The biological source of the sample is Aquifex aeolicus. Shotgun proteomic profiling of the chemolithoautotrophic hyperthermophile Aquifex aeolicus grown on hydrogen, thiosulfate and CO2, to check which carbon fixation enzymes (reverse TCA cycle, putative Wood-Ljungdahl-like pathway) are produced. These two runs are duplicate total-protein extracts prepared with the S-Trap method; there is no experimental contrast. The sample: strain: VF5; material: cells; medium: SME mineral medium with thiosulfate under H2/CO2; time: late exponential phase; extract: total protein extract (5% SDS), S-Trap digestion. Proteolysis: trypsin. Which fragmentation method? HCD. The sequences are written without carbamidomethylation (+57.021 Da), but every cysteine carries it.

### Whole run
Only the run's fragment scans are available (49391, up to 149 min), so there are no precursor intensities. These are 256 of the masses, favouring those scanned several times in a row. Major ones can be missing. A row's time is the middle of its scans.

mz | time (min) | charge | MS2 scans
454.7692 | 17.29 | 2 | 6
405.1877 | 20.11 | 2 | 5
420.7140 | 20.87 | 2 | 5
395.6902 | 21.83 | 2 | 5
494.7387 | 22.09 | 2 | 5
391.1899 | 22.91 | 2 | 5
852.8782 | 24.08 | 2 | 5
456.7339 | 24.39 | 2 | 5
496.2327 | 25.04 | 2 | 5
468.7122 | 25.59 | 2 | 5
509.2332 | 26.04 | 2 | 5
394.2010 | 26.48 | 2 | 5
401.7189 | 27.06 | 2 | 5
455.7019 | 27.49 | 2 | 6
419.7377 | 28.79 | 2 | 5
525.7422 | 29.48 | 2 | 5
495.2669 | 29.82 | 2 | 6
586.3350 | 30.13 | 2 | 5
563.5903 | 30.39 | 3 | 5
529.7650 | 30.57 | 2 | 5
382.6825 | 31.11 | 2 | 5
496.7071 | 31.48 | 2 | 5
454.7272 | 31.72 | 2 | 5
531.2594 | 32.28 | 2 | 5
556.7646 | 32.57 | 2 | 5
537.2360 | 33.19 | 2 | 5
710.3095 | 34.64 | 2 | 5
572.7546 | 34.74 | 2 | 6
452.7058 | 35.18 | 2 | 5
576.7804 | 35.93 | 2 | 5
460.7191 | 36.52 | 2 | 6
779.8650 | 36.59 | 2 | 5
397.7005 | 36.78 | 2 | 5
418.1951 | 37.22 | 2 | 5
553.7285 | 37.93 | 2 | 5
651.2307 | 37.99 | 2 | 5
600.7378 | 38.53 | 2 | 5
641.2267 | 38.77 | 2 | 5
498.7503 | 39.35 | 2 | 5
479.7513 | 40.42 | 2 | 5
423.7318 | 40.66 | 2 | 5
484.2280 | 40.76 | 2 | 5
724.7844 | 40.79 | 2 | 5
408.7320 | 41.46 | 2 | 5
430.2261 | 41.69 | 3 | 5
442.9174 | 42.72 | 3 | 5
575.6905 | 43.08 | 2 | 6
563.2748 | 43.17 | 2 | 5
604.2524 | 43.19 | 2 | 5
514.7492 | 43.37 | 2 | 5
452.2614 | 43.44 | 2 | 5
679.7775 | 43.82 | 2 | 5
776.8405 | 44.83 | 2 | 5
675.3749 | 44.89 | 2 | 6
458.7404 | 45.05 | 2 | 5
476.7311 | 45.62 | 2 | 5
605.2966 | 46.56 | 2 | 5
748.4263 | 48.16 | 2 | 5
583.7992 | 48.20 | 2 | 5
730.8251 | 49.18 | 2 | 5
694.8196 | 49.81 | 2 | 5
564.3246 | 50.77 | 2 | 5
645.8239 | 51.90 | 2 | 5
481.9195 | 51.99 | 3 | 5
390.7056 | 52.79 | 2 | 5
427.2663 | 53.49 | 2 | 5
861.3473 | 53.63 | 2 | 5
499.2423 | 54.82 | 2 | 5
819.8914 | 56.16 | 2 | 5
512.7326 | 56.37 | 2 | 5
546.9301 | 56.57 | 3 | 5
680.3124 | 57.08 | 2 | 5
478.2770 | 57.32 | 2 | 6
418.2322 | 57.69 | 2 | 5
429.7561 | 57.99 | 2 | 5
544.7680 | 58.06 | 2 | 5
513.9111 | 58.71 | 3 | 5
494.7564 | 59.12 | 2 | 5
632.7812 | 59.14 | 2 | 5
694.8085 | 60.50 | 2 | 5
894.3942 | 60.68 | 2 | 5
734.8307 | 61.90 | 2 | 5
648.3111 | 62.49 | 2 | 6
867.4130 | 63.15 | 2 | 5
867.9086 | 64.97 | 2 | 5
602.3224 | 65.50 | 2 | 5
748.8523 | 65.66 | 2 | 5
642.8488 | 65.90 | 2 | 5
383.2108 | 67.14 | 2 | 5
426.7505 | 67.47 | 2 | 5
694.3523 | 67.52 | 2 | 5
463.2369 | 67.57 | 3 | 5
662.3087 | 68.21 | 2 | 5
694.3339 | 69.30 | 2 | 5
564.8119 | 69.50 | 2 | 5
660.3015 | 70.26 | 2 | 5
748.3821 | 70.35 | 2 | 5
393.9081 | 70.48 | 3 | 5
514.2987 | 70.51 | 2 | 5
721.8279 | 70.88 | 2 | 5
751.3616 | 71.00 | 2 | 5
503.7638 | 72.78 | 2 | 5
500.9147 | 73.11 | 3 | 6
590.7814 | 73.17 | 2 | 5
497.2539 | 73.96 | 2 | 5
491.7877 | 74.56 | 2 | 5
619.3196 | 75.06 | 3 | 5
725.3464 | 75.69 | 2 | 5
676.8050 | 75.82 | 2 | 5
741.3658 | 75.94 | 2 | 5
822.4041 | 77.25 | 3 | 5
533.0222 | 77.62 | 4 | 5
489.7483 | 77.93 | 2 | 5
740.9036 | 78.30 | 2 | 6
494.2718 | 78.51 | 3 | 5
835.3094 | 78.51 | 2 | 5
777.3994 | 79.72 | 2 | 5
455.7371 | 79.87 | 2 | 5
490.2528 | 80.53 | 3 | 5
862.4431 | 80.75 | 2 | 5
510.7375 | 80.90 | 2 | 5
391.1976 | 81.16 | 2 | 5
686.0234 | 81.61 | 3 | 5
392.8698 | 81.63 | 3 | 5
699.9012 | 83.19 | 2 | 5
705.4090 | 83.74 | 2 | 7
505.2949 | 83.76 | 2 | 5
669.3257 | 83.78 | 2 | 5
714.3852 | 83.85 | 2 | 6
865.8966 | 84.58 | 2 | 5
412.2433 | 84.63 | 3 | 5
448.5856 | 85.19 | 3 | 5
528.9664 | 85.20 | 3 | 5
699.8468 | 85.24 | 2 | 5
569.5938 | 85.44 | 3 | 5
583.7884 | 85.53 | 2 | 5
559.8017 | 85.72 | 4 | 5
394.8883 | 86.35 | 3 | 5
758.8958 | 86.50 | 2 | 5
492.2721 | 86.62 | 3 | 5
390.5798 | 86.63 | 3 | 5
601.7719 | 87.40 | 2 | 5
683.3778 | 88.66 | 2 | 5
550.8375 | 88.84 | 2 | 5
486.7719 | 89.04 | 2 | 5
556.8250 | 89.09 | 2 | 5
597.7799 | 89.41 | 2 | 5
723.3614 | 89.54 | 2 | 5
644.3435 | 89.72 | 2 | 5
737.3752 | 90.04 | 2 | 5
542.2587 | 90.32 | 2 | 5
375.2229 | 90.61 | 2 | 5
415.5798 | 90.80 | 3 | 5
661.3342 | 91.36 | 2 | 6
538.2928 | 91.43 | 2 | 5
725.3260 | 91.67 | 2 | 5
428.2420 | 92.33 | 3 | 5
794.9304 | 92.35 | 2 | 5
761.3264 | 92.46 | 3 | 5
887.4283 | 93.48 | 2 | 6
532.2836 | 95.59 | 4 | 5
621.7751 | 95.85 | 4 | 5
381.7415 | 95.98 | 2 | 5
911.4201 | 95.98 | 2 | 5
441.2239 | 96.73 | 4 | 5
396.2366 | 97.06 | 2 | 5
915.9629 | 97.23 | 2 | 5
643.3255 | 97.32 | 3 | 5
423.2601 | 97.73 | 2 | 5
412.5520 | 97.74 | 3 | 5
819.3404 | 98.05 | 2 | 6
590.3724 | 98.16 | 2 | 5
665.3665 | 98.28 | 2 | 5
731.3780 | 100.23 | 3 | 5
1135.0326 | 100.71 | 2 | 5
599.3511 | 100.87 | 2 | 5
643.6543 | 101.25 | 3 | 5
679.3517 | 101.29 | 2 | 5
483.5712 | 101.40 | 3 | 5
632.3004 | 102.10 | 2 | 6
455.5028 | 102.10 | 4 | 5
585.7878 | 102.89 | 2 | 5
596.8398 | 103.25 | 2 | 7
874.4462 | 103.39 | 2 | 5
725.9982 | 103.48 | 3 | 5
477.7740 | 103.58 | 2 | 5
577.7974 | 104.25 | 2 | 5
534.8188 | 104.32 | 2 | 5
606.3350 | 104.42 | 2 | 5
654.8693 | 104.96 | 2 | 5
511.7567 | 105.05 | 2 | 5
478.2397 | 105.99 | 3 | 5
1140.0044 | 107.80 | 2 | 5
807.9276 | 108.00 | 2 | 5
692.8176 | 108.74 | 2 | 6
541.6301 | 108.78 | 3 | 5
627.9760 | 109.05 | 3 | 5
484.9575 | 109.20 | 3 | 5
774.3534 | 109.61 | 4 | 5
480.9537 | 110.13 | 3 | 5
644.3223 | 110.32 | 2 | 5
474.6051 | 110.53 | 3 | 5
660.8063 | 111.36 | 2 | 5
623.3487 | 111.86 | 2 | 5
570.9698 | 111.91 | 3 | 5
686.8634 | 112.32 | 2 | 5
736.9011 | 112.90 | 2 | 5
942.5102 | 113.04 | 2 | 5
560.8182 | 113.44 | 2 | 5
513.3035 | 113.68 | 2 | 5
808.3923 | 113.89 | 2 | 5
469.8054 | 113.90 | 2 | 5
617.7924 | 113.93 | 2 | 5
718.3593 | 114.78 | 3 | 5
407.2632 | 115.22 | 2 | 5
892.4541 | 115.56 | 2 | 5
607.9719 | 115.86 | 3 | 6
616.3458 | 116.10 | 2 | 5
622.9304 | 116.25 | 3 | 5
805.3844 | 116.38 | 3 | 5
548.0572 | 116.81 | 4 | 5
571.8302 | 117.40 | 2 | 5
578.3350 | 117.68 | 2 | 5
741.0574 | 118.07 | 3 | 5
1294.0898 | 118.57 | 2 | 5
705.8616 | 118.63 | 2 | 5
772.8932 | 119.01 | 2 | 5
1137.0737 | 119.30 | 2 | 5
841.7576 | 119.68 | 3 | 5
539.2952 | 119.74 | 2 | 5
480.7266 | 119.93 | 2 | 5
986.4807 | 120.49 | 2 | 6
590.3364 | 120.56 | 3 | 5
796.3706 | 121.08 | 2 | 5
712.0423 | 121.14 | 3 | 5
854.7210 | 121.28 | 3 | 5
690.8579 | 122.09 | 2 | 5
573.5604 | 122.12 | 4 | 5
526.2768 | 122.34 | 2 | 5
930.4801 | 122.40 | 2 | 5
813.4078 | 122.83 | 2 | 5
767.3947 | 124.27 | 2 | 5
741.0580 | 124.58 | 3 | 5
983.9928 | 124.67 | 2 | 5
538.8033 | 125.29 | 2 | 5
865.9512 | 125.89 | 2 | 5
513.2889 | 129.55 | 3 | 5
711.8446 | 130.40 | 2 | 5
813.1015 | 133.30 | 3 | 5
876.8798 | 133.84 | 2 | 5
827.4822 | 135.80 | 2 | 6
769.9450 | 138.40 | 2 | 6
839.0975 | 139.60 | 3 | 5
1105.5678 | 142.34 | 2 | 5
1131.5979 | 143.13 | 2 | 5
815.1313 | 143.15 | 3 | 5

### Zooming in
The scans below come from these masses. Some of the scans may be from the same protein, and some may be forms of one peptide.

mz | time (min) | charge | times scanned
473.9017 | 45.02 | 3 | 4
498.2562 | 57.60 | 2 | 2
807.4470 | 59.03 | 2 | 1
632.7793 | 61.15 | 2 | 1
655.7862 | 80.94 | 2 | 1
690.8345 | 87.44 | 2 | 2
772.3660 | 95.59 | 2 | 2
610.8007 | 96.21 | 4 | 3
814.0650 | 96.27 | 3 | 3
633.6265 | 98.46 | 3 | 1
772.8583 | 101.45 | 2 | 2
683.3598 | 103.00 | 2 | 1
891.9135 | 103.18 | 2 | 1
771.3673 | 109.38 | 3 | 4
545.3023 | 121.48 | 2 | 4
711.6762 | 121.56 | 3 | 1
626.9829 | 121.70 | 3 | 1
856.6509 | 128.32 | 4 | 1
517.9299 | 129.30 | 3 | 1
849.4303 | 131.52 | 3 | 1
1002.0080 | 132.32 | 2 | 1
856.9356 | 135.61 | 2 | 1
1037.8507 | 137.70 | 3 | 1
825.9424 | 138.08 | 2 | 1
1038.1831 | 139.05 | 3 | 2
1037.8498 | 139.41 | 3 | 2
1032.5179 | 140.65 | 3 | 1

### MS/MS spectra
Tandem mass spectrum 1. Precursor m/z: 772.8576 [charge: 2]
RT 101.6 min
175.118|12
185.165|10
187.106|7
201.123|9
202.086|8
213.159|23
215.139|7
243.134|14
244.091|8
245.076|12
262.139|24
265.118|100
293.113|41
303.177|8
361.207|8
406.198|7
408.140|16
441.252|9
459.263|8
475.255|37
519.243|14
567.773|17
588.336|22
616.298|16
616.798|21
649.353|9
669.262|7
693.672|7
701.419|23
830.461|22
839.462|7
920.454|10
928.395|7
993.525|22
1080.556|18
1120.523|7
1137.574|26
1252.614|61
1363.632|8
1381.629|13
Likeliest peptide: YEN[Deamidated]GSYELINVDK (99%)
Matched peaks: 215.139 -> internal EL-CO | 243.134 -> internal EL | 245.076 -> internal EN[Deamidated] | 262.139 -> y_2 | 265.118 -> a_2 | 293.113 -> b_2 | 361.207 -> y_3 | 406.198 -> internal YEL | 408.140 -> b_3 | 475.255 -> y_4 | 588.336 -> y_5 | 701.419 -> y_6 | 830.461 -> y_7 | 993.525 -> y_8 | 1080.556 -> y_9 | 1137.574 -> y_10 | 1252.614 -> y_11 | 1363.632 -> y_12-H2O

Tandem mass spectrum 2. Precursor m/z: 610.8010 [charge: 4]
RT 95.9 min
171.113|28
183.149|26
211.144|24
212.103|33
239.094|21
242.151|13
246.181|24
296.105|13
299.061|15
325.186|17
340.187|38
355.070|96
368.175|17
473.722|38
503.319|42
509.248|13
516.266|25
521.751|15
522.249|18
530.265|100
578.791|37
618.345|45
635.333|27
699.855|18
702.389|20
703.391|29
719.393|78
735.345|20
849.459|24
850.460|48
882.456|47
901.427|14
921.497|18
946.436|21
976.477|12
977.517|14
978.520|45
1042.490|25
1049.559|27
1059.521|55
Likeliest peptide: KEHNPEPNIPLECYTDTGVVK (99%)
Matched peaks: 183.149 -> internal IP-CO | 211.144 -> internal IP | 212.103 -> internal NP | 246.181 -> y_2 | 325.186 -> internal PNI | 340.187 -> internal PLE | 368.175 -> b_6++ | 473.722 -> b_8++ | 503.319 -> y_5 | 509.248 -> b_4 | 521.751 -> y_9++ | 522.249 -> y_9++ M+1 | 530.265 -> b_9++ | 578.791 -> b_10++ | 618.345 -> y_6 | 635.333 -> b_11++ | 699.855 -> b_12++ | 719.393 -> y_7 | 735.345 -> b_6 | 882.456 -> y_8 | 946.436 -> b_8 | 1042.490 -> y_9 | 1059.521 -> b_9
Likely interfering peptide: GLAGAFNSNVIR/2 at m/z 609.83, with 171.113 -> b_2 | 242.151 -> b_3 | 702.389 -> y_6 | 849.459 -> y_7 | 977.517 -> y_9

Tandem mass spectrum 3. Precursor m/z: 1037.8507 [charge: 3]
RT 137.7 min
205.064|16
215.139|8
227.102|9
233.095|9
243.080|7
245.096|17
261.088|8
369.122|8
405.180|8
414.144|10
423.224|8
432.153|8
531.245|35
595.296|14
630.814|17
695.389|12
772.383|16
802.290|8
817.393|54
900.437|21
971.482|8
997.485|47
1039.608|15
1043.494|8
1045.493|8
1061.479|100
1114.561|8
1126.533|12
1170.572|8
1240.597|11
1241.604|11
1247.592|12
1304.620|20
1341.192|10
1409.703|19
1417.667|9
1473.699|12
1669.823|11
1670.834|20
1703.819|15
Likeliest peptide: EMGNPWLNAIKPELTIGSVPM[Oxidation]PSDEEIK (90%)
Matched peaks: 215.139 -> internal LT | 227.102 -> internal PE | 233.095 -> a_2 | 243.080 -> b_2-H2O | 245.096 -> internal PM[Oxidation] | 261.088 -> b_2 | 414.144 -> b_4-H2O | 432.153 -> b_4 | 531.245 -> y_9++ | 695.389 -> internal PWLNAI | 817.393 -> y_7 | 997.485 -> y_9-CH4SO | 1061.479 -> y_9 | 1126.533 -> b_10 | 1240.597 -> y_12-CH4SO | 1241.604 -> y_12-CH4SO M+1 | 1247.592 -> y_11 | 1304.620 -> y_12 | 1417.667 -> y_13

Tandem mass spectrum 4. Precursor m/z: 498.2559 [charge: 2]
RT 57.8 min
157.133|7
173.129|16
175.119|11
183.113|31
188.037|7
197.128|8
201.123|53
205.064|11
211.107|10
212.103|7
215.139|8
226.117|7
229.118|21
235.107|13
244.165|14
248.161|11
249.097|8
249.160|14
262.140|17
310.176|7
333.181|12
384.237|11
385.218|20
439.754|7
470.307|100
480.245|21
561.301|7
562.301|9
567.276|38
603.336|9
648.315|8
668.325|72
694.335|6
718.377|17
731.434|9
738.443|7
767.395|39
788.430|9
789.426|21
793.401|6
Likeliest peptide: EVVTSFADK (99%)
Matched peaks: 201.123 -> a_2 | 211.107 -> b_2-H2O | 229.118 -> b_2 | 235.107 -> internal SF | 262.140 -> y_2 | 310.176 -> b_3-H2O | 333.181 -> y_3 | 480.245 -> y_4 | 567.276 -> y_5 | 668.325 -> y_6 | 767.395 -> y_7

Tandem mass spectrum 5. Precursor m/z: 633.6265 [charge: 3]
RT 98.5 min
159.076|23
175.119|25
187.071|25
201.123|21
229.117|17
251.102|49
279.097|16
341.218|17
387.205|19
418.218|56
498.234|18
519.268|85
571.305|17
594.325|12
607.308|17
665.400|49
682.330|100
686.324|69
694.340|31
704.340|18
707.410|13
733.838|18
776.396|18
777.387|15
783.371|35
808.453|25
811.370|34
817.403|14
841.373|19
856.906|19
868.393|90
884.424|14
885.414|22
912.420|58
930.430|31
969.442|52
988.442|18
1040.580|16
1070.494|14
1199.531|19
Likeliest peptide: EGFVRDPETGEYTGWR (99%)
Matched peaks: 159.076 -> a_2 | 175.119 -> y_1 | 187.071 -> b_2 | 418.218 -> y_3 | 498.234 -> internal RDPE | 519.268 -> y_4 | 571.305 -> b_5-H2O | 682.330 -> y_5 | 686.324 -> b_6-H2O | 704.340 -> b_6 | 733.838 -> y_12++ | 783.371 -> y_13++ | 811.370 -> y_6 | 856.906 -> y_14++ | 868.393 -> y_7 | 885.414 -> y_15++ | 912.420 -> b_8-H2O | 930.430 -> b_8 | 969.442 -> y_8 | 1070.494 -> b_10-H2O | 1199.531 -> b_11-H2O

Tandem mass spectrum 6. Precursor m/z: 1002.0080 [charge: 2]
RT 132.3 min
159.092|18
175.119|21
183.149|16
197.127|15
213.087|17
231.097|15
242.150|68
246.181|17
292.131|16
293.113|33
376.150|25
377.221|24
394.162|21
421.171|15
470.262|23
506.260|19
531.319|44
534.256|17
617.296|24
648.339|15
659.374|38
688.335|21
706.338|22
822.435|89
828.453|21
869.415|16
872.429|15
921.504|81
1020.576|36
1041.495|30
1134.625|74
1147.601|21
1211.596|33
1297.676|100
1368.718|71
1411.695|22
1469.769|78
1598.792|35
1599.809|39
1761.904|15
Likeliest peptide: AGIYETAYNVVYQGDIVK (99%)
Matched peaks: 213.087 -> internal ET-H2O | 231.097 -> internal ET | 242.150 -> b_3 | 246.181 -> y_2 | 292.131 -> internal YQ | 293.113 -> internal YE | 376.150 -> internal YET-H2O | 394.162 -> internal YET | 506.260 -> a_5 | 531.319 -> y_5 | 534.256 -> b_5 | 617.296 -> b_6-H2O | 659.374 -> y_6 | 688.335 -> b_7-H2O | 706.338 -> b_7 | 822.435 -> y_7 | 869.415 -> b_8 | 872.429 -> y_15-H2O++ | 921.504 -> y_8 | 1020.576 -> y_9 | 1134.625 -> y_10 | 1297.676 -> y_11 | 1368.718 -> y_12 | 1469.769 -> y_13 | 1598.792 -> y_14

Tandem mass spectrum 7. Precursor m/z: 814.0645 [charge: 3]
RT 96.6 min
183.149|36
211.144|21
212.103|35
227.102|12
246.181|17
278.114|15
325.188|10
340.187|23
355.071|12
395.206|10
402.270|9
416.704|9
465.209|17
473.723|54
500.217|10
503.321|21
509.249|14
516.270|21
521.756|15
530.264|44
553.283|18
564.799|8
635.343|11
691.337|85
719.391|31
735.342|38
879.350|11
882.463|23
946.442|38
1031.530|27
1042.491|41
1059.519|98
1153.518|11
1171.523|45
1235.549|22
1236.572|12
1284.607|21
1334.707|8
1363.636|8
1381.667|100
The same neutral mass as scan 2, at another charge. Shared peaks include scan 2's b_9++, b_11++, y_2, y_5, y_7, y_8, y_9 and y_9++.
Likeliest peptide: KEHNPEPNIPLECYTDTGVVK (99%)
Matched peaks: 183.149 -> internal IP-CO | 211.144 -> internal IP | 212.103 -> internal NP | 227.102 -> internal PE | 246.181 -> y_2 | 325.188 -> internal PNI | 340.187 -> internal PLE | 395.206 -> b_3 | 402.270 -> y_4 | 416.704 -> b_7++ | 465.209 -> b_8-NH3++ | 473.723 -> b_8++ | 500.217 -> internal PLEC | 503.321 -> y_5 | 509.249 -> b_4 | 521.756 -> y_9++ | 530.264 -> b_9++ | 635.343 -> b_11++ | 691.337 -> y_12++ | 719.391 -> y_7 | 735.342 -> b_6 | 882.463 -> y_8 | 946.442 -> b_8 | 1031.530 -> a_9 | 1042.491 -> y_9 | 1059.519 -> b_9 | 1153.518 -> y_10-H2O | 1171.523 -> y_10 | 1284.607 -> y_11 | 1363.636 -> y_12-H2O | 1381.667 -> y_12

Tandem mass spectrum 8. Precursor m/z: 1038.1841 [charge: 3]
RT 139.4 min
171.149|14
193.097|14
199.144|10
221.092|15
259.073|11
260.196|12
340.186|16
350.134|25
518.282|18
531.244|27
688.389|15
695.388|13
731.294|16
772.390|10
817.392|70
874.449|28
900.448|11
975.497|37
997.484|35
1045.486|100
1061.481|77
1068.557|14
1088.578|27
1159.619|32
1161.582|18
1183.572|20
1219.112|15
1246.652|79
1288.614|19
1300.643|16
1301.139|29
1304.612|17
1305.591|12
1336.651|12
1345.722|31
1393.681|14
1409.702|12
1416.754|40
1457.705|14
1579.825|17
Likeliest peptide: EM[Oxidation]GNPWLNAIKPELTIGSVPMPSDEEIK as its M+1 isotope (40%); or EMGNPWLNAIKPELTIGSVPM[Oxidation]PSDEEIK as its M+1 isotope (20%)
The doubt is over which residue is modified.
Matched peaks (best match): 259.073 -> b_2-H2O | 260.196 -> y_2 | 340.186 -> internal PEL | 518.282 -> y_4 | 695.388 -> internal PWLNAI | 817.392 -> y_7 | 975.497 -> b_18-H2O++ | 1045.486 -> y_9 | 1068.557 -> y_20-H2O++ | 1288.614 -> y_12

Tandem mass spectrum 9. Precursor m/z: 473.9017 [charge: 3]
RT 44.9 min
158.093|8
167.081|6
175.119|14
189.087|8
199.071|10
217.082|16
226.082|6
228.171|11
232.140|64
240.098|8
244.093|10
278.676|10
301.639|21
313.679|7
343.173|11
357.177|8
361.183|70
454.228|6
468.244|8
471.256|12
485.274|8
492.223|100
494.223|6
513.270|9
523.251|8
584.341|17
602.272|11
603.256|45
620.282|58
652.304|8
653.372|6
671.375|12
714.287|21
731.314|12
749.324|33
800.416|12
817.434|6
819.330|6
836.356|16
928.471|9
Likeliest peptide: unidentified

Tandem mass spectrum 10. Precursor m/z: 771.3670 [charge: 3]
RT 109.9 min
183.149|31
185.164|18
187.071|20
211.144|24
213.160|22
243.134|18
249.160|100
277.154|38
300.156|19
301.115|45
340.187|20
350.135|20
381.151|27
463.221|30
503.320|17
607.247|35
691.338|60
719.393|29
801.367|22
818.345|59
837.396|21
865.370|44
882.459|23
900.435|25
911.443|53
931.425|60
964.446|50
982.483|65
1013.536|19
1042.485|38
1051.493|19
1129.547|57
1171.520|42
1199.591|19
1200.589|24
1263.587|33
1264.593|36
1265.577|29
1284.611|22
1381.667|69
Against scan 7, this peptide measures about 128.09 Da lighter. Shared peaks include that scan's y_5, y_7, y_8, y_9, y_10, y_11, y_12 and y_12++. Moved by the same mass: scan 7's b_4 to 381.151 (b_3 here), b_6 to 607.247 (b_5 here), b_8 to 818.345 (b_7 here), b_9 to 931.425 (b_8 here).
Likeliest peptide: EHNPEPNIPLECYTDTGVVK (99%)
Matched peaks: 340.187 -> internal PLE | 381.151 -> b_3 | 503.320 -> y_5 | 607.247 -> b_5 | 691.338 -> y_12++ | 719.393 -> y_7 | 818.345 -> b_7 | 882.459 -> y_8 | 931.425 -> b_8 | 1042.485 -> y_9 | 1171.520 -> y_10 | 1284.611 -> y_11 | 1381.667 -> y_12

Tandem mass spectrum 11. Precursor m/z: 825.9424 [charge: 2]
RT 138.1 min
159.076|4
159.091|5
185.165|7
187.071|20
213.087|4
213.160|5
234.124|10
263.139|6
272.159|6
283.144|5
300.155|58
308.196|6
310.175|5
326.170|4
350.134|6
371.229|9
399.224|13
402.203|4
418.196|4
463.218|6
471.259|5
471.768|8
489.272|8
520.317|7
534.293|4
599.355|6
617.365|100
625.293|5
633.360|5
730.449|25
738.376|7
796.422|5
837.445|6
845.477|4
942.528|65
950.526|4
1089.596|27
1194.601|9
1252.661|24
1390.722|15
Likeliest peptide: GELVYFPDIPPIYK (99%)
Matched peaks: 159.076 -> a_2 | 185.165 -> internal LV-CO | 187.071 -> b_2 | 213.087 -> internal PD | 213.160 -> internal LV | 263.139 -> internal VY | 272.159 -> a_3 | 300.155 -> b_3 | 308.196 -> internal IPP | 310.175 -> y_2 | 326.170 -> internal PDI | 371.229 -> a_4 | 399.224 -> b_4 | 471.259 -> internal PPIY | 471.768 -> y_8++ | 520.317 -> y_4 | 617.365 -> y_5 | 633.360 -> internal PDIPPI | 730.449 -> y_6 | 845.477 -> y_7 | 942.528 -> y_8 | 1089.596 -> y_9 | 1252.661 -> y_10
Likely interfering peptide: NFPVDELVLYASER/2 at m/z 826.42, with 625.293 -> y_5 | 738.376 -> y_6 | 837.445 -> y_7 | 950.526 -> y_8 | 1194.601 -> y_10 | 1390.722 -> y_12

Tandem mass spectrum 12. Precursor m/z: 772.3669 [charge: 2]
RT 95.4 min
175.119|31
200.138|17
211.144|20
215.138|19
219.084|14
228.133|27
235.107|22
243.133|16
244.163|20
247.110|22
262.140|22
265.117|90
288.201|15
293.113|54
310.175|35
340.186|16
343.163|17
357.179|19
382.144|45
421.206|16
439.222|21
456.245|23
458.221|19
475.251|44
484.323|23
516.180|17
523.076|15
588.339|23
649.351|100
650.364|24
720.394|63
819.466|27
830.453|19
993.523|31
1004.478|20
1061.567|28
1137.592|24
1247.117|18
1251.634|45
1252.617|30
Compared with scan 1, this peptide measures about 0.98 Da lighter. Recurring here: that scan's b_2, y_2, y_4, y_5, y_7, y_8 and y_10. Shifted by that mass: that scan's y_11 to 1251.634.
Likeliest peptide: YENGSYELINVDK (99%)
Matched peaks: 262.140 -> y_2 | 265.117 -> a_2 | 293.113 -> b_2 | 458.221 -> y_4-NH3 | 475.251 -> y_4 | 588.339 -> y_5 | 830.453 -> y_7 | 993.523 -> y_8 | 1137.592 -> y_10 | 1251.634 -> y_11

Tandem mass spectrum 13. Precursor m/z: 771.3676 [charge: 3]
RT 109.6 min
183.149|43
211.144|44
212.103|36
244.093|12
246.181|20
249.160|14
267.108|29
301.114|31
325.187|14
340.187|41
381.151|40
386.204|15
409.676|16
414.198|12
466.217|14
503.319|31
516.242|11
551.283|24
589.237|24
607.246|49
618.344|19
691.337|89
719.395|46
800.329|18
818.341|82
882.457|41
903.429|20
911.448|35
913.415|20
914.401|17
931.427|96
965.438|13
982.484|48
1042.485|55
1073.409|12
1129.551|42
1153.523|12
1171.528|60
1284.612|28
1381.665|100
Same precursor as scan 10 and at about the same time. Shared peaks include scan 10's y_5, y_7, y_8, y_9, y_10, y_11, y_12 and y_12++.
Likeliest peptide: EHNPEPNIPLECYTDTGVVK (99%)
Matched peaks: 183.149 -> internal IP-CO | 211.144 -> internal IP | 212.103 -> internal NP | 246.181 -> y_2 | 267.108 -> b_2 | 325.187 -> internal PNI | 340.187 -> internal PLE | 381.151 -> b_3 | 409.676 -> b_7++ | 466.217 -> b_8++ | 503.319 -> y_5 | 551.283 -> internal PEPNI | 589.237 -> b_5-H2O | 607.246 -> b_5 | 618.344 -> y_6 | 691.337 -> y_12++ | 719.395 -> y_7 | 800.329 -> b_7-H2O | 818.341 -> b_7 | 882.457 -> y_8 | 903.429 -> a_8 | 913.415 -> b_8-H2O | 914.401 -> b_8-NH3 | 931.427 -> b_8 | 1042.485 -> y_9 | 1153.523 -> y_10-H2O | 1171.528 -> y_10 | 1284.612 -> y_11 | 1381.665 -> y_12

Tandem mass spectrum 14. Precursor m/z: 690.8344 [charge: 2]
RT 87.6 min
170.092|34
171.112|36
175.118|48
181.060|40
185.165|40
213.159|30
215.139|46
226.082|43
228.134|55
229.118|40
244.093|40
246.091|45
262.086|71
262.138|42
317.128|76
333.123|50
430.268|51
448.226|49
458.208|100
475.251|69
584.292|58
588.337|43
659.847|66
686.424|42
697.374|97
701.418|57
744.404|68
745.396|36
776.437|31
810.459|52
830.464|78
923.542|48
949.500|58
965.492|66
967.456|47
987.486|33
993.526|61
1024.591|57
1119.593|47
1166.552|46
Against scan 12, this peptide measures about 163.07 Da lighter. The peaks in common include scan 12's y_2, y_4, y_5, y_7 and y_8.
Likeliest peptide: ENGSYELINVDK (99%)
Matched peaks: 226.082 -> b_2-H2O | 244.093 -> b_2 | 262.138 -> y_2 | 475.251 -> y_4 | 588.337 -> y_5 | 701.418 -> y_6 | 830.464 -> y_7 | 993.526 -> y_8

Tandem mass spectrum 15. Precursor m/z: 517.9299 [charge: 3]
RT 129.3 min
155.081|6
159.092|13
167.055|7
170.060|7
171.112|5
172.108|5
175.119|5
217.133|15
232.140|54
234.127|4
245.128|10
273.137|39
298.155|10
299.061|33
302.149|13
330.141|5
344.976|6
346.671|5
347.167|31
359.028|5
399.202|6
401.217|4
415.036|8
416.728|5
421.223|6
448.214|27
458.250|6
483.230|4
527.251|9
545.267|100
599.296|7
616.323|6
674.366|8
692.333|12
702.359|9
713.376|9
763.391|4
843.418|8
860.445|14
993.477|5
Likeliest peptide: WKPFPGFFPTN[Deamidated]GR (98%)
Matched peaks: 155.081 -> internal PG | 159.092 -> Imm-W | 175.119 -> y_1 | 217.133 -> internal PF-CO | 232.140 -> y_2 | 245.128 -> internal PF | 273.137 -> y_5++ | 298.155 -> b_2-NH3 | 302.149 -> internal FPG | 330.141 -> y_3-NH3 | 346.671 -> y_6++ | 347.167 -> y_3 | 399.202 -> internal PFPG | 448.214 -> y_4 | 527.251 -> y_5-H2O | 545.267 -> y_5 | 692.333 -> y_6 | 713.376 -> b_6 | 843.418 -> b_7-NH3 | 860.445 -> b_7 | 993.477 -> y_9

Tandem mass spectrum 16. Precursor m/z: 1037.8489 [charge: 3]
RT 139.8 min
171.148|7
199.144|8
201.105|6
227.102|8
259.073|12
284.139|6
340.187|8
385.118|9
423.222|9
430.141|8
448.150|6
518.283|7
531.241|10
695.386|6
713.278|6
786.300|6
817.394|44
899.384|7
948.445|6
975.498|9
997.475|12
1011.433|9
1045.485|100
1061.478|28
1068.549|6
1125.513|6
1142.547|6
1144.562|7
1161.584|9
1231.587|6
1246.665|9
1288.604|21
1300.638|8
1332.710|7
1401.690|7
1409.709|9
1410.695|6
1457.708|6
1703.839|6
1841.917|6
Likeliest peptide: EM[Oxidation]GNPWLNAIKPELTIGSVPMPSDEEIK (90%)
Matched peaks: 227.102 -> internal PE | 259.073 -> b_2-H2O | 284.139 -> internal PW | 340.187 -> internal PEL | 430.141 -> b_4-H2O | 448.150 -> b_4 | 518.283 -> y_4 | 695.386 -> internal PWLNAI | 713.278 -> b_6-H2O | 817.394 -> y_7 | 948.445 -> y_8 | 975.498 -> b_18-H2O++ | 1011.433 -> b_9-H2O | 1045.485 -> y_9 | 1125.513 -> b_10-NH3 | 1142.547 -> b_10 | 1144.562 -> y_10 | 1231.587 -> y_11 | 1288.604 -> y_12 | 1332.710 -> y_24++ | 1401.690 -> y_13 | 1409.709 -> y_26-NH3++ | 1841.917 -> y_17

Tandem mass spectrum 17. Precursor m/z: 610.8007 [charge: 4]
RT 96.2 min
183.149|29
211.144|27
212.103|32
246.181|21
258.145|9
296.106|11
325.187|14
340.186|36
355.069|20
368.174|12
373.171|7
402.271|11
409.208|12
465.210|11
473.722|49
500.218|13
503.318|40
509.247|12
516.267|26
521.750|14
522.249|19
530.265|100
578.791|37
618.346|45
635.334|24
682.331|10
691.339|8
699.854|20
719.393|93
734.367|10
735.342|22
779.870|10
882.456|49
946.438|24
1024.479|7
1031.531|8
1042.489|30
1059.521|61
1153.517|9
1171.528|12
Same precursor as scan 2 and at about the same time. Shared peaks include that scan's b_12++, y_2, y_5, y_6, y_7, y_8, y_9 and y_9++.
Likeliest peptide: KEHNPEPNIPLECYTDTGVVK (99%)
Matched peaks: 183.149 -> internal IP-CO | 211.144 -> internal IP | 212.103 -> internal NP | 246.181 -> y_2 | 258.145 -> b_2 | 325.187 -> internal PNI | 340.186 -> internal PLE | 368.174 -> b_6++ | 373.171 -> internal DTGV | 402.271 -> y_4 | 465.210 -> b_8-NH3++ | 473.722 -> b_8++ | 500.218 -> internal PLEC | 503.318 -> y_5 | 509.247 -> b_4 | 521.750 -> y_9++ | 530.265 -> b_9++ | 578.791 -> b_10++ | 618.346 -> y_6 | 635.334 -> b_11++ | 682.331 -> y_12-H2O++ | 691.339 -> y_12++ | 699.854 -> b_12++ | 719.393 -> y_7 | 735.342 -> b_6 | 779.870 -> b_13++ | 882.456 -> y_8 | 946.438 -> b_8 | 1024.479 -> y_9-H2O | 1031.531 -> a_9 | 1042.489 -> y_9 | 1059.521 -> b_9 | 1153.517 -> y_10-H2O | 1171.528 -> y_10

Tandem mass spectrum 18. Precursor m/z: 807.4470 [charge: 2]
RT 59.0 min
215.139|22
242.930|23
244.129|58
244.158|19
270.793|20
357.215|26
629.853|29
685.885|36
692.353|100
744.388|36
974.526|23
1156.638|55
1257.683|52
Likeliest peptide: SGVITGGAVKPSGELNK (90%)
Matched peaks: 215.139 -> internal IT | 244.129 -> b_3 | 357.215 -> b_4 | 685.885 -> y_14++ | 744.388 -> y_7 | 1156.638 -> y_12 | 1257.683 -> y_13

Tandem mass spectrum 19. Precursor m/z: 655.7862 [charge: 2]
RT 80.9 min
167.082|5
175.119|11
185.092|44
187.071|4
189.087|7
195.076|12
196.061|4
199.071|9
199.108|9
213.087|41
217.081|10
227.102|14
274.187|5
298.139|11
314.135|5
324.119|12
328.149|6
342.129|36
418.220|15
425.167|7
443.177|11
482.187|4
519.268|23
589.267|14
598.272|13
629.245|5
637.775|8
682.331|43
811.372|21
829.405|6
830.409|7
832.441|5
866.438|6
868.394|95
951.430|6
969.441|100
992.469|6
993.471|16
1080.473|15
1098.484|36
Compared with scan 5, the neutral mass is about 588.30 Da lighter. The peaks in common include that scan's y_1, y_3, y_4, y_5, y_6, y_7 and y_8. Moved by the same mass: that scan's b_8 to 342.129 (b_3 here).
Likeliest peptide: DPETGEYTGWR (99%)
Matched peaks: 175.119 -> y_1 | 185.092 -> a_2 | 187.071 -> internal GE | 195.076 -> b_2-H2O | 199.108 -> internal PE-CO | 213.087 -> b_2 | 227.102 -> internal PE | 314.135 -> a_3 | 324.119 -> b_3-H2O | 328.149 -> internal PET | 342.129 -> b_3 | 418.220 -> y_3 | 425.167 -> b_4-H2O | 443.177 -> b_4 | 482.187 -> b_5-H2O | 519.268 -> y_4 | 589.267 -> y_10-H2O++ | 598.272 -> y_10++ | 629.245 -> b_6 | 682.331 -> y_5 | 811.372 -> y_6 | 868.394 -> y_7 | 951.430 -> y_8-H2O | 969.441 -> y_8 | 1080.473 -> y_9-H2O | 1098.484 -> y_9

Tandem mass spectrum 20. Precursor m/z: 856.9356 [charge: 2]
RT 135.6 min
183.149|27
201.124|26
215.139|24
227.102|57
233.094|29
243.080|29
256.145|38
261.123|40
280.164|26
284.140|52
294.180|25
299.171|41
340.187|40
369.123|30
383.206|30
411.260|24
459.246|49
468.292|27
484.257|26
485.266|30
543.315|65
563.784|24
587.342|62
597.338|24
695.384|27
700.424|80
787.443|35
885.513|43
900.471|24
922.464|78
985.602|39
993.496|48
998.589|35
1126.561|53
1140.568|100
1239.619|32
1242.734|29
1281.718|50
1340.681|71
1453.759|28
Likeliest peptide: EMGNPWLNAIKPELT (90%)
Matched peaks: 215.139 -> y_2-H2O | 233.094 -> a_2 | 243.080 -> b_2-H2O | 299.171 -> internal LNA | 340.187 -> internal PEL | 459.246 -> y_4 | 587.342 -> y_5 | 695.384 -> internal PWLNAI | 700.424 -> y_6 | 885.513 -> y_8 | 998.589 -> y_9 | 1281.718 -> y_11

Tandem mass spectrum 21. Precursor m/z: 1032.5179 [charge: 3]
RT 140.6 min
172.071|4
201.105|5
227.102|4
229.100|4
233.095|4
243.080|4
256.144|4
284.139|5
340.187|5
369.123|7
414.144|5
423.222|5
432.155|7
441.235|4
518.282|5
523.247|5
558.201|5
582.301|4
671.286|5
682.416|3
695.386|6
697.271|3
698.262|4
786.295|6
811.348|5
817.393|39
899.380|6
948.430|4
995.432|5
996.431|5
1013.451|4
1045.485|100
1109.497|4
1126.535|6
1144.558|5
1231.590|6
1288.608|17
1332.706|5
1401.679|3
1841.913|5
Against scan 16, the neutral mass is about 15.99 Da lighter. The peaks in common include scan 16's y_7, y_8, y_9, y_10, y_11, y_12, y_17 and y_24++. Moved by the same mass: scan 16's b_4 to 432.155, b_10 to 1126.535.
Likeliest peptide: EMGNPWLNAIKPELTIGSVPMPSDEEIK (90%)
Matched peaks: 172.071 -> internal GN | 201.105 -> internal PM-CO | 227.102 -> internal PE | 229.100 -> internal PM | 233.095 -> a_2 | 243.080 -> b_2-H2O | 256.144 -> internal PW-CO | 284.139 -> internal PW | 340.187 -> internal PEL | 414.144 -> b_4-H2O | 432.155 -> b_4 | 441.235 -> internal PELT | 518.282 -> y_4 | 523.247 -> y_9++ | 558.201 -> internal PSDEE | 582.301 -> internal PWLNA | 671.286 -> internal PSDEEI | 695.386 -> internal PWLNAI | 697.271 -> b_6-H2O | 698.262 -> b_6-NH3 | 811.348 -> b_7-NH3 | 817.393 -> y_7 | 948.430 -> y_8 | 995.432 -> b_9-H2O | 996.431 -> b_9-NH3 | 1013.451 -> b_9 | 1045.485 -> y_9 | 1126.535 -> b_10 | 1144.558 -> y_10 | 1231.590 -> y_11 | 1288.608 -> y_12 | 1332.706 -> y_24++ | 1841.913 -> y_17

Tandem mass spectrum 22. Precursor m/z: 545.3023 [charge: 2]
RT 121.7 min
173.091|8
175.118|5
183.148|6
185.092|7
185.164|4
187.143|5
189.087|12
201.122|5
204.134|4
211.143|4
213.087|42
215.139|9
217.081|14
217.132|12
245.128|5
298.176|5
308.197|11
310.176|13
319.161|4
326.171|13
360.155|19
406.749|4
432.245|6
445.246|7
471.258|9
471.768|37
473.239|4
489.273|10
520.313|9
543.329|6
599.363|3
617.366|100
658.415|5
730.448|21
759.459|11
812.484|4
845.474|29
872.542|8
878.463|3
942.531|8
Relative to scan 11, the neutral mass is about 561.28 Da lighter. Recurring here: that scan's y_2, y_4, y_5, y_6, y_7, y_8 and y_8++.
Likeliest peptide: FPDIPPIYK (99%)
Matched peaks: 183.148 -> internal IP-CO | 185.092 -> internal PD-CO | 211.143 -> internal IP | 213.087 -> internal PD | 217.132 -> a_2 | 245.128 -> b_2 | 308.197 -> internal IPP | 310.176 -> y_2 | 326.171 -> internal PDI | 360.155 -> b_3 | 445.246 -> a_4 | 471.258 -> internal PPIY | 471.768 -> y_8++ | 473.239 -> b_4 | 520.313 -> y_4 | 617.366 -> y_5 | 730.448 -> y_6 | 845.474 -> y_7 | 942.531 -> y_8

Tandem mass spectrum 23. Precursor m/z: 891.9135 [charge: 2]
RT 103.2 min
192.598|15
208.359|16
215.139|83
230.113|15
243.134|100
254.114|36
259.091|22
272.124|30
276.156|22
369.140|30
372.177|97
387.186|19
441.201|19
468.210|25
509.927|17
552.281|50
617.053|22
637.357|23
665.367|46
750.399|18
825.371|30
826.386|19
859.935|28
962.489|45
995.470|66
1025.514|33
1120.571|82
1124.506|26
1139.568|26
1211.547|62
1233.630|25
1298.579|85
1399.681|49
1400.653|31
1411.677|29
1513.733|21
Likeliest peptide: IEELSSEGLEQYEEK (99%)
Matched peaks: 215.139 -> a_2 | 243.134 -> b_2 | 259.091 -> internal EE | 276.156 -> y_2 | 372.177 -> b_3 | 387.186 -> y_3-H2O | 825.371 -> y_6 | 826.386 -> y_14-H2O++ | 995.470 -> y_8 | 1124.506 -> y_9 | 1211.547 -> y_10 | 1298.579 -> y_11 | 1411.677 -> y_12

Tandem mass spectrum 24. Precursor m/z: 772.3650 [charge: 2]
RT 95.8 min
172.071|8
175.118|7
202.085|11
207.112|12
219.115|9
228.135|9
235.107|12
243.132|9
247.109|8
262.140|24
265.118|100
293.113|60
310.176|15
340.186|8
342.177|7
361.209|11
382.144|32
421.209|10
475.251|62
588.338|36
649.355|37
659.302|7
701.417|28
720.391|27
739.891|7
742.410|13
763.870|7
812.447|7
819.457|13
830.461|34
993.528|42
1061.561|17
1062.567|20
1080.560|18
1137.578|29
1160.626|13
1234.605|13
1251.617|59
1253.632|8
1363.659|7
Same precursor as scan 12 and at about the same time. Shared peaks include that scan's b_2, y_2, y_4, y_5, y_7, y_8, y_10 and y_11.
Likeliest peptide: YENGSYELINVDK (99%)
Matched peaks: 172.071 -> internal NG | 228.135 -> internal IN | 243.132 -> internal EL | 262.140 -> y_2 | 265.118 -> a_2 | 293.113 -> b_2 | 361.209 -> y_3 | 475.251 -> y_4 | 588.338 -> y_5 | 701.417 -> y_6 | 812.447 -> y_7-H2O | 830.461 -> y_7 | 993.528 -> y_8 | 1080.560 -> y_9 | 1137.578 -> y_10 | 1234.605 -> y_11-NH3 | 1251.617 -> y_11

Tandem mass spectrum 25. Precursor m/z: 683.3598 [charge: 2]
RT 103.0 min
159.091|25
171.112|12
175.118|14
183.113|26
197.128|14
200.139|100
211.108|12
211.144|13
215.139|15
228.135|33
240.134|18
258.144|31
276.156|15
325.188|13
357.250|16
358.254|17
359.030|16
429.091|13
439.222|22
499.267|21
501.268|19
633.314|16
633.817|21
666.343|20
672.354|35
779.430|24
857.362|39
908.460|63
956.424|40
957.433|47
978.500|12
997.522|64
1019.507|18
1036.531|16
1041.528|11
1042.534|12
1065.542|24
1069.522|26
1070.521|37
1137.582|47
Likeliest peptide: NLTQELNIYEK as its M+1 isotope (99%)
Matched peaks: 200.139 -> a_2 | 211.108 -> b_2-NH3 | 228.135 -> b_2 | 258.144 -> y_2-H2O | 276.156 -> y_2 | 439.222 -> y_3 | 666.343 -> y_5 | 779.430 -> y_6 | 1019.507 -> y_8-NH3 | 1036.531 -> y_8 | 1137.582 -> y_9

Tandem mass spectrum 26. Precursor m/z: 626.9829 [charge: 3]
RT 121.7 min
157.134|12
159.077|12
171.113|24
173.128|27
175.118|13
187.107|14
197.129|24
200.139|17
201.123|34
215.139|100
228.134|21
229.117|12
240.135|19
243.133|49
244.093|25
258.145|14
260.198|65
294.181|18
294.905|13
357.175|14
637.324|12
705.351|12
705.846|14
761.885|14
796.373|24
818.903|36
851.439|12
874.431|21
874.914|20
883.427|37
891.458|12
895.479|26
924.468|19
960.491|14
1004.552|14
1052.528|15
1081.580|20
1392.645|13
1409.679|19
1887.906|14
Likeliest peptide: IENLNEELKEYEDLK (99%)
Matched peaks: 200.139 -> internal NL-CO | 201.123 -> internal DL-CO | 215.139 -> a_2 | 228.134 -> internal NL | 229.117 -> internal DL | 240.135 -> internal KE-H2O | 243.133 -> b_2 | 244.093 -> internal EN | 258.145 -> internal KE | 260.198 -> y_2 | 357.175 -> b_3 | 705.351 -> y_11++ | 705.846 -> y_11++ M+1 | 761.885 -> y_12++ | 796.373 -> y_6 | 818.903 -> y_13++ | 874.431 -> y_14-H2O++ | 874.914 -> y_14-NH3++ | 883.427 -> y_14++ | 924.468 -> y_7 | 1392.645 -> y_11-NH3 | 1409.679 -> y_11

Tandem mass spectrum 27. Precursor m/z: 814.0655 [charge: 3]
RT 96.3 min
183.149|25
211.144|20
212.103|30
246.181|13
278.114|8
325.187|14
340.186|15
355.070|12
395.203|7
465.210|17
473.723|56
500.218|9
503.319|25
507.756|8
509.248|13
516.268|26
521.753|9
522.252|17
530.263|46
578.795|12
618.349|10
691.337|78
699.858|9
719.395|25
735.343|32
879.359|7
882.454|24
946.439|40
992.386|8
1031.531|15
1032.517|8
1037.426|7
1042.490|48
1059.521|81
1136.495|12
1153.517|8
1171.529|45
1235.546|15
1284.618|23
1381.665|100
Same neutral mass as scan 2, in a different charge state and at about the same time. Recurring here: that scan's b_12++, y_2, y_5, y_6, y_7, y_8, y_9 and y_9++.
Likeliest peptide: KEHNPEPNIPLECYTDTGVVK (99%)
Matched peaks: 183.149 -> internal IP-CO | 211.144 -> internal IP | 212.103 -> internal NP | 246.181 -> y_2 | 325.187 -> internal PNI | 340.186 -> internal PLE | 395.203 -> b_3 | 465.210 -> b_8-NH3++ | 473.723 -> b_8++ | 500.218 -> internal PLEC | 503.319 -> y_5 | 509.248 -> b_4 | 521.753 -> y_9++ | 530.263 -> b_9++ | 578.795 -> b_10++ | 618.349 -> y_6 | 691.337 -> y_12++ | 699.858 -> b_12++ | 719.395 -> y_7 | 735.343 -> b_6 | 882.454 -> y_8 | 946.439 -> b_8 | 1031.531 -> a_9 | 1042.490 -> y_9 | 1059.521 -> b_9 | 1153.517 -> y_10-H2O | 1171.529 -> y_10 | 1284.618 -> y_11 | 1381.665 -> y_12

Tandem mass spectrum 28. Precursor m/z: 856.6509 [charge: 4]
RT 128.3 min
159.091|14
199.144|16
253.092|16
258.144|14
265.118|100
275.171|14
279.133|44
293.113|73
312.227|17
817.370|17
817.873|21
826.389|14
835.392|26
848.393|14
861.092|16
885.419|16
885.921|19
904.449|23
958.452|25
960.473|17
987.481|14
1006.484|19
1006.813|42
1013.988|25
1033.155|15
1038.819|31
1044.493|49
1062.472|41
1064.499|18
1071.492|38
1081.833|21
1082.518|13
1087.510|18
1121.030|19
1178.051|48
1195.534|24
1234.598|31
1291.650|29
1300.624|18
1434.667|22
Likeliest peptide: YENGSYELINVDKEGFVRDPETGEYTGWR (90%)
Matched peaks: 159.091 -> Imm-W | 258.144 -> internal KE | 265.118 -> a_2 | 293.113 -> b_2 | 848.393 -> y_14-NH3++ | 861.092 -> y_22+++ | 885.419 -> y_15++ | 885.921 -> y_15++ M+1 | 958.452 -> y_24+++ | 987.481 -> y_25+++ | 1006.484 -> y_26+++ | 1006.813 -> y_26+++ M+1 | 1013.988 -> y_17++ | 1044.493 -> y_27+++ | 1071.492 -> y_18++ | 1087.510 -> y_28+++ | 1121.030 -> y_19++ | 1178.051 -> y_20++ | 1195.534 -> y_10 | 1234.598 -> y_21++

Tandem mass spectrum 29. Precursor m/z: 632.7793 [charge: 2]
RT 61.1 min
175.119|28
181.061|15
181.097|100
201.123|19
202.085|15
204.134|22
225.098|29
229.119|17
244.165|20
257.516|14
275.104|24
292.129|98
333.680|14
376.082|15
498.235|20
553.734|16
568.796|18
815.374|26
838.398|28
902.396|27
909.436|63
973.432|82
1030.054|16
Likeliest peptide: no peptide assigned

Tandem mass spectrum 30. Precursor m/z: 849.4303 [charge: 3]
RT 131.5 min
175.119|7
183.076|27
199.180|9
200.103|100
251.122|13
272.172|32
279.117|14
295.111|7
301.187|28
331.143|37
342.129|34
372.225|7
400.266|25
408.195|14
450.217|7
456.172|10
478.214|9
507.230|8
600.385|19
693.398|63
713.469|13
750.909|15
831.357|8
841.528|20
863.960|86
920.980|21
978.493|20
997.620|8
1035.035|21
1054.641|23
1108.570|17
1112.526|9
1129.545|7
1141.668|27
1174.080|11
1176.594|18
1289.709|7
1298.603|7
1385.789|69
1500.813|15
Likeliest peptide: AQMFLDNPEDPFSGGVQLTVKPR (99%)
Matched peaks: 175.119 -> y_1 | 183.076 -> b_2-NH3 | 200.103 -> b_2 | 251.122 -> internal MF-CO | 272.172 -> y_2 | 279.117 -> internal MF | 331.143 -> b_3 | 342.129 -> internal PED | 400.266 -> y_3 | 450.217 -> a_4 | 456.172 -> internal DNPE | 478.214 -> b_4 | 507.230 -> internal MFLD | 600.385 -> y_5 | 693.398 -> y_13++ | 713.469 -> y_6 | 750.909 -> y_14++ | 841.528 -> y_7 | 863.960 -> y_16++ | 920.980 -> y_17++ | 978.493 -> y_18++ | 997.620 -> y_9 | 1035.035 -> y_19++ | 1054.641 -> y_10 | 1108.570 -> y_20++ | 1129.545 -> b_21-NH3++ | 1141.668 -> y_11 | 1385.789 -> y_13 | 1500.813 -> y_14

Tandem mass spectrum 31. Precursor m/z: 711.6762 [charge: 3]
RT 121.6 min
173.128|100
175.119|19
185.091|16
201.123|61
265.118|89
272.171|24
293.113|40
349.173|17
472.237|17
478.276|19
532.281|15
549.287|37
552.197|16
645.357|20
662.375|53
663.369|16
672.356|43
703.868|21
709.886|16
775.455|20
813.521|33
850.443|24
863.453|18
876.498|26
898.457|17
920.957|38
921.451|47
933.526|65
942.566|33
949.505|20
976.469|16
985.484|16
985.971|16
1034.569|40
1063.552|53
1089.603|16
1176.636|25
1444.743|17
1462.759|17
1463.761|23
Relative to scan 1, this peptide measures about 588.31 Da heavier. The peaks in common include scan 1's b_2. Shifted by that mass: that scan's y_2 to 850.443 (y_7 here), y_3 to 949.505 (y_8 here), y_4 to 1063.552 (y_9 here), y_5 to 1176.636 (y_10 here).
Likeliest peptide: YEN[Deamidated]GSYELINVDKEGFVR (98%)
Matched peaks: 175.119 -> y_1 | 265.118 -> a_2 | 293.113 -> b_2 | 472.237 -> internal VDKE | 478.276 -> y_4 | 532.281 -> y_9++ | 552.197 -> b_5 | 709.886 -> y_12++ | 850.443 -> y_7 | 920.957 -> y_16++ | 921.451 -> y_16++ M+1 | 949.505 -> y_8 | 976.469 -> y_17-H2O++ | 985.484 -> y_17++ | 1063.552 -> y_9 | 1176.636 -> y_10

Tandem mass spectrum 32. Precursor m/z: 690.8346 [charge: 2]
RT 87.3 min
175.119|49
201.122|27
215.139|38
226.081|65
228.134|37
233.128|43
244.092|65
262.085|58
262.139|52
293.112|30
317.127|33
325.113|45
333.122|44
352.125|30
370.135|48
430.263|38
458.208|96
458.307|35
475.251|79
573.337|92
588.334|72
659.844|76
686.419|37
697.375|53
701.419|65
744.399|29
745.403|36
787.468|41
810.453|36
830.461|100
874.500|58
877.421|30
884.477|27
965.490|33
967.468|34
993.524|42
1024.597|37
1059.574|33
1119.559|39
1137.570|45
Same precursor as scan 14 and at about the same time. Shared peaks include scan 14's b_2, y_2, y_4, y_5, y_6, y_7 and y_8.
Likeliest peptide: ENGSYELINVDK (99%)
Matched peaks: 226.081 -> b_2-H2O | 244.092 -> b_2 | 262.139 -> y_2 | 370.135 -> b_4-H2O | 475.251 -> y_4 | 588.334 -> y_5 | 701.419 -> y_6 | 830.461 -> y_7 | 993.524 -> y_8 | 1119.559 -> y_10-H2O | 1137.570 -> y_10

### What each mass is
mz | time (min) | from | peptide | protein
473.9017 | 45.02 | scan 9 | no label | -
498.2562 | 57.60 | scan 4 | EVVTSFADK | smc
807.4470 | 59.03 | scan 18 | SGVITGGAVKPSGELNK | smc
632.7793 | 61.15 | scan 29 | no label | -
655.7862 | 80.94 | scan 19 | DPETGEYTGWR | aq_1262
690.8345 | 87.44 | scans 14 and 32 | ENGSYELINVDK | aq_1262
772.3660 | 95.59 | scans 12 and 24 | YENGSYELINVDK | aq_1262
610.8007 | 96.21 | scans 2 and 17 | KEHNPEPNIPLECYTDTGVVK | aq_1262
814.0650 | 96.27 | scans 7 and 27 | KEHNPEPNIPLECYTDTGVVK | aq_1262
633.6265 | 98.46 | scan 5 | EGFVRDPETGEYTGWR | aq_1262
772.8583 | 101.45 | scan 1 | YEN[Deamidated]GSYELINVDK | aq_1262
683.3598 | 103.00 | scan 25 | NLTQELNIYEK as its M+1 isotope | smc
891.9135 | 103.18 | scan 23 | IEELSSEGLEQYEEK | smc
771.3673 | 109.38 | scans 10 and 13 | EHNPEPNIPLECYTDTGVVK | aq_1262
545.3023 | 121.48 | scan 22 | FPDIPPIYK | aq_1262
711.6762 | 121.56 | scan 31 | YEN[Deamidated]GSYELINVDKEGFVR | aq_1262
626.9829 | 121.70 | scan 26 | IENLNEELKEYEDLK | smc
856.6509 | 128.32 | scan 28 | YENGSYELINVDKEGFVRDPETGEYTGWR | aq_1262
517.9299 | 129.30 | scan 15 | WKPFPGFFPTN[Deamidated]GR | aq_1262
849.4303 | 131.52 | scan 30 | AQMFLDNPEDPFSGGVQLTVKPR | smc
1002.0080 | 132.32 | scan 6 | AGIYETAYNVVYQGDIVK | smc
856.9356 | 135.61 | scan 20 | EMGNPWLNAIKPELT | aq_1262
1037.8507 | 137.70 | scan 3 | EMGNPWLNAIKPELTIGSVPM[Oxidation]PSDEEIK | aq_1262
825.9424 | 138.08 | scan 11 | GELVYFPDIPPIYK | aq_1262
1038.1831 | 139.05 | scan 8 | EM[Oxidation]GNPWLNAIKPELTIGSVPMPSDEEIK as its M+1 isotope (only a guess) | aq_1262, if the peptide is right
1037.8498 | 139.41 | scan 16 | EM[Oxidation]GNPWLNAIKPELTIGSVPMPSDEEIK | aq_1262
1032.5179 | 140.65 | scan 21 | EMGNPWLNAIKPELTIGSVPMPSDEEIK | aq_1262

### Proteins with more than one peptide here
- Scans 1, 2, 3, 5, 7, 10, 11, 12, 13, 14, 15, 16, 17, 19, 20, 21, 22, 24, 27, 28, 31 and 32: 13 peptides of Uncharacterized lipoprotein aq_1262 (aq_1262, O67301). These scans cover residues 37-57, 98-125, 143-185 and 189-201 of its 564 residues. Scan 8 may belong here too.
- Scans 4, 6, 18, 23, 25, 26 and 30: 7 peptides of Chromosome partition protein Smc (smc, O66878). These scans cover residues 133-150, 462-472, 642-658, 707-721, 913-927, 1026-1048 and 1120-1128 of its 1156 residues.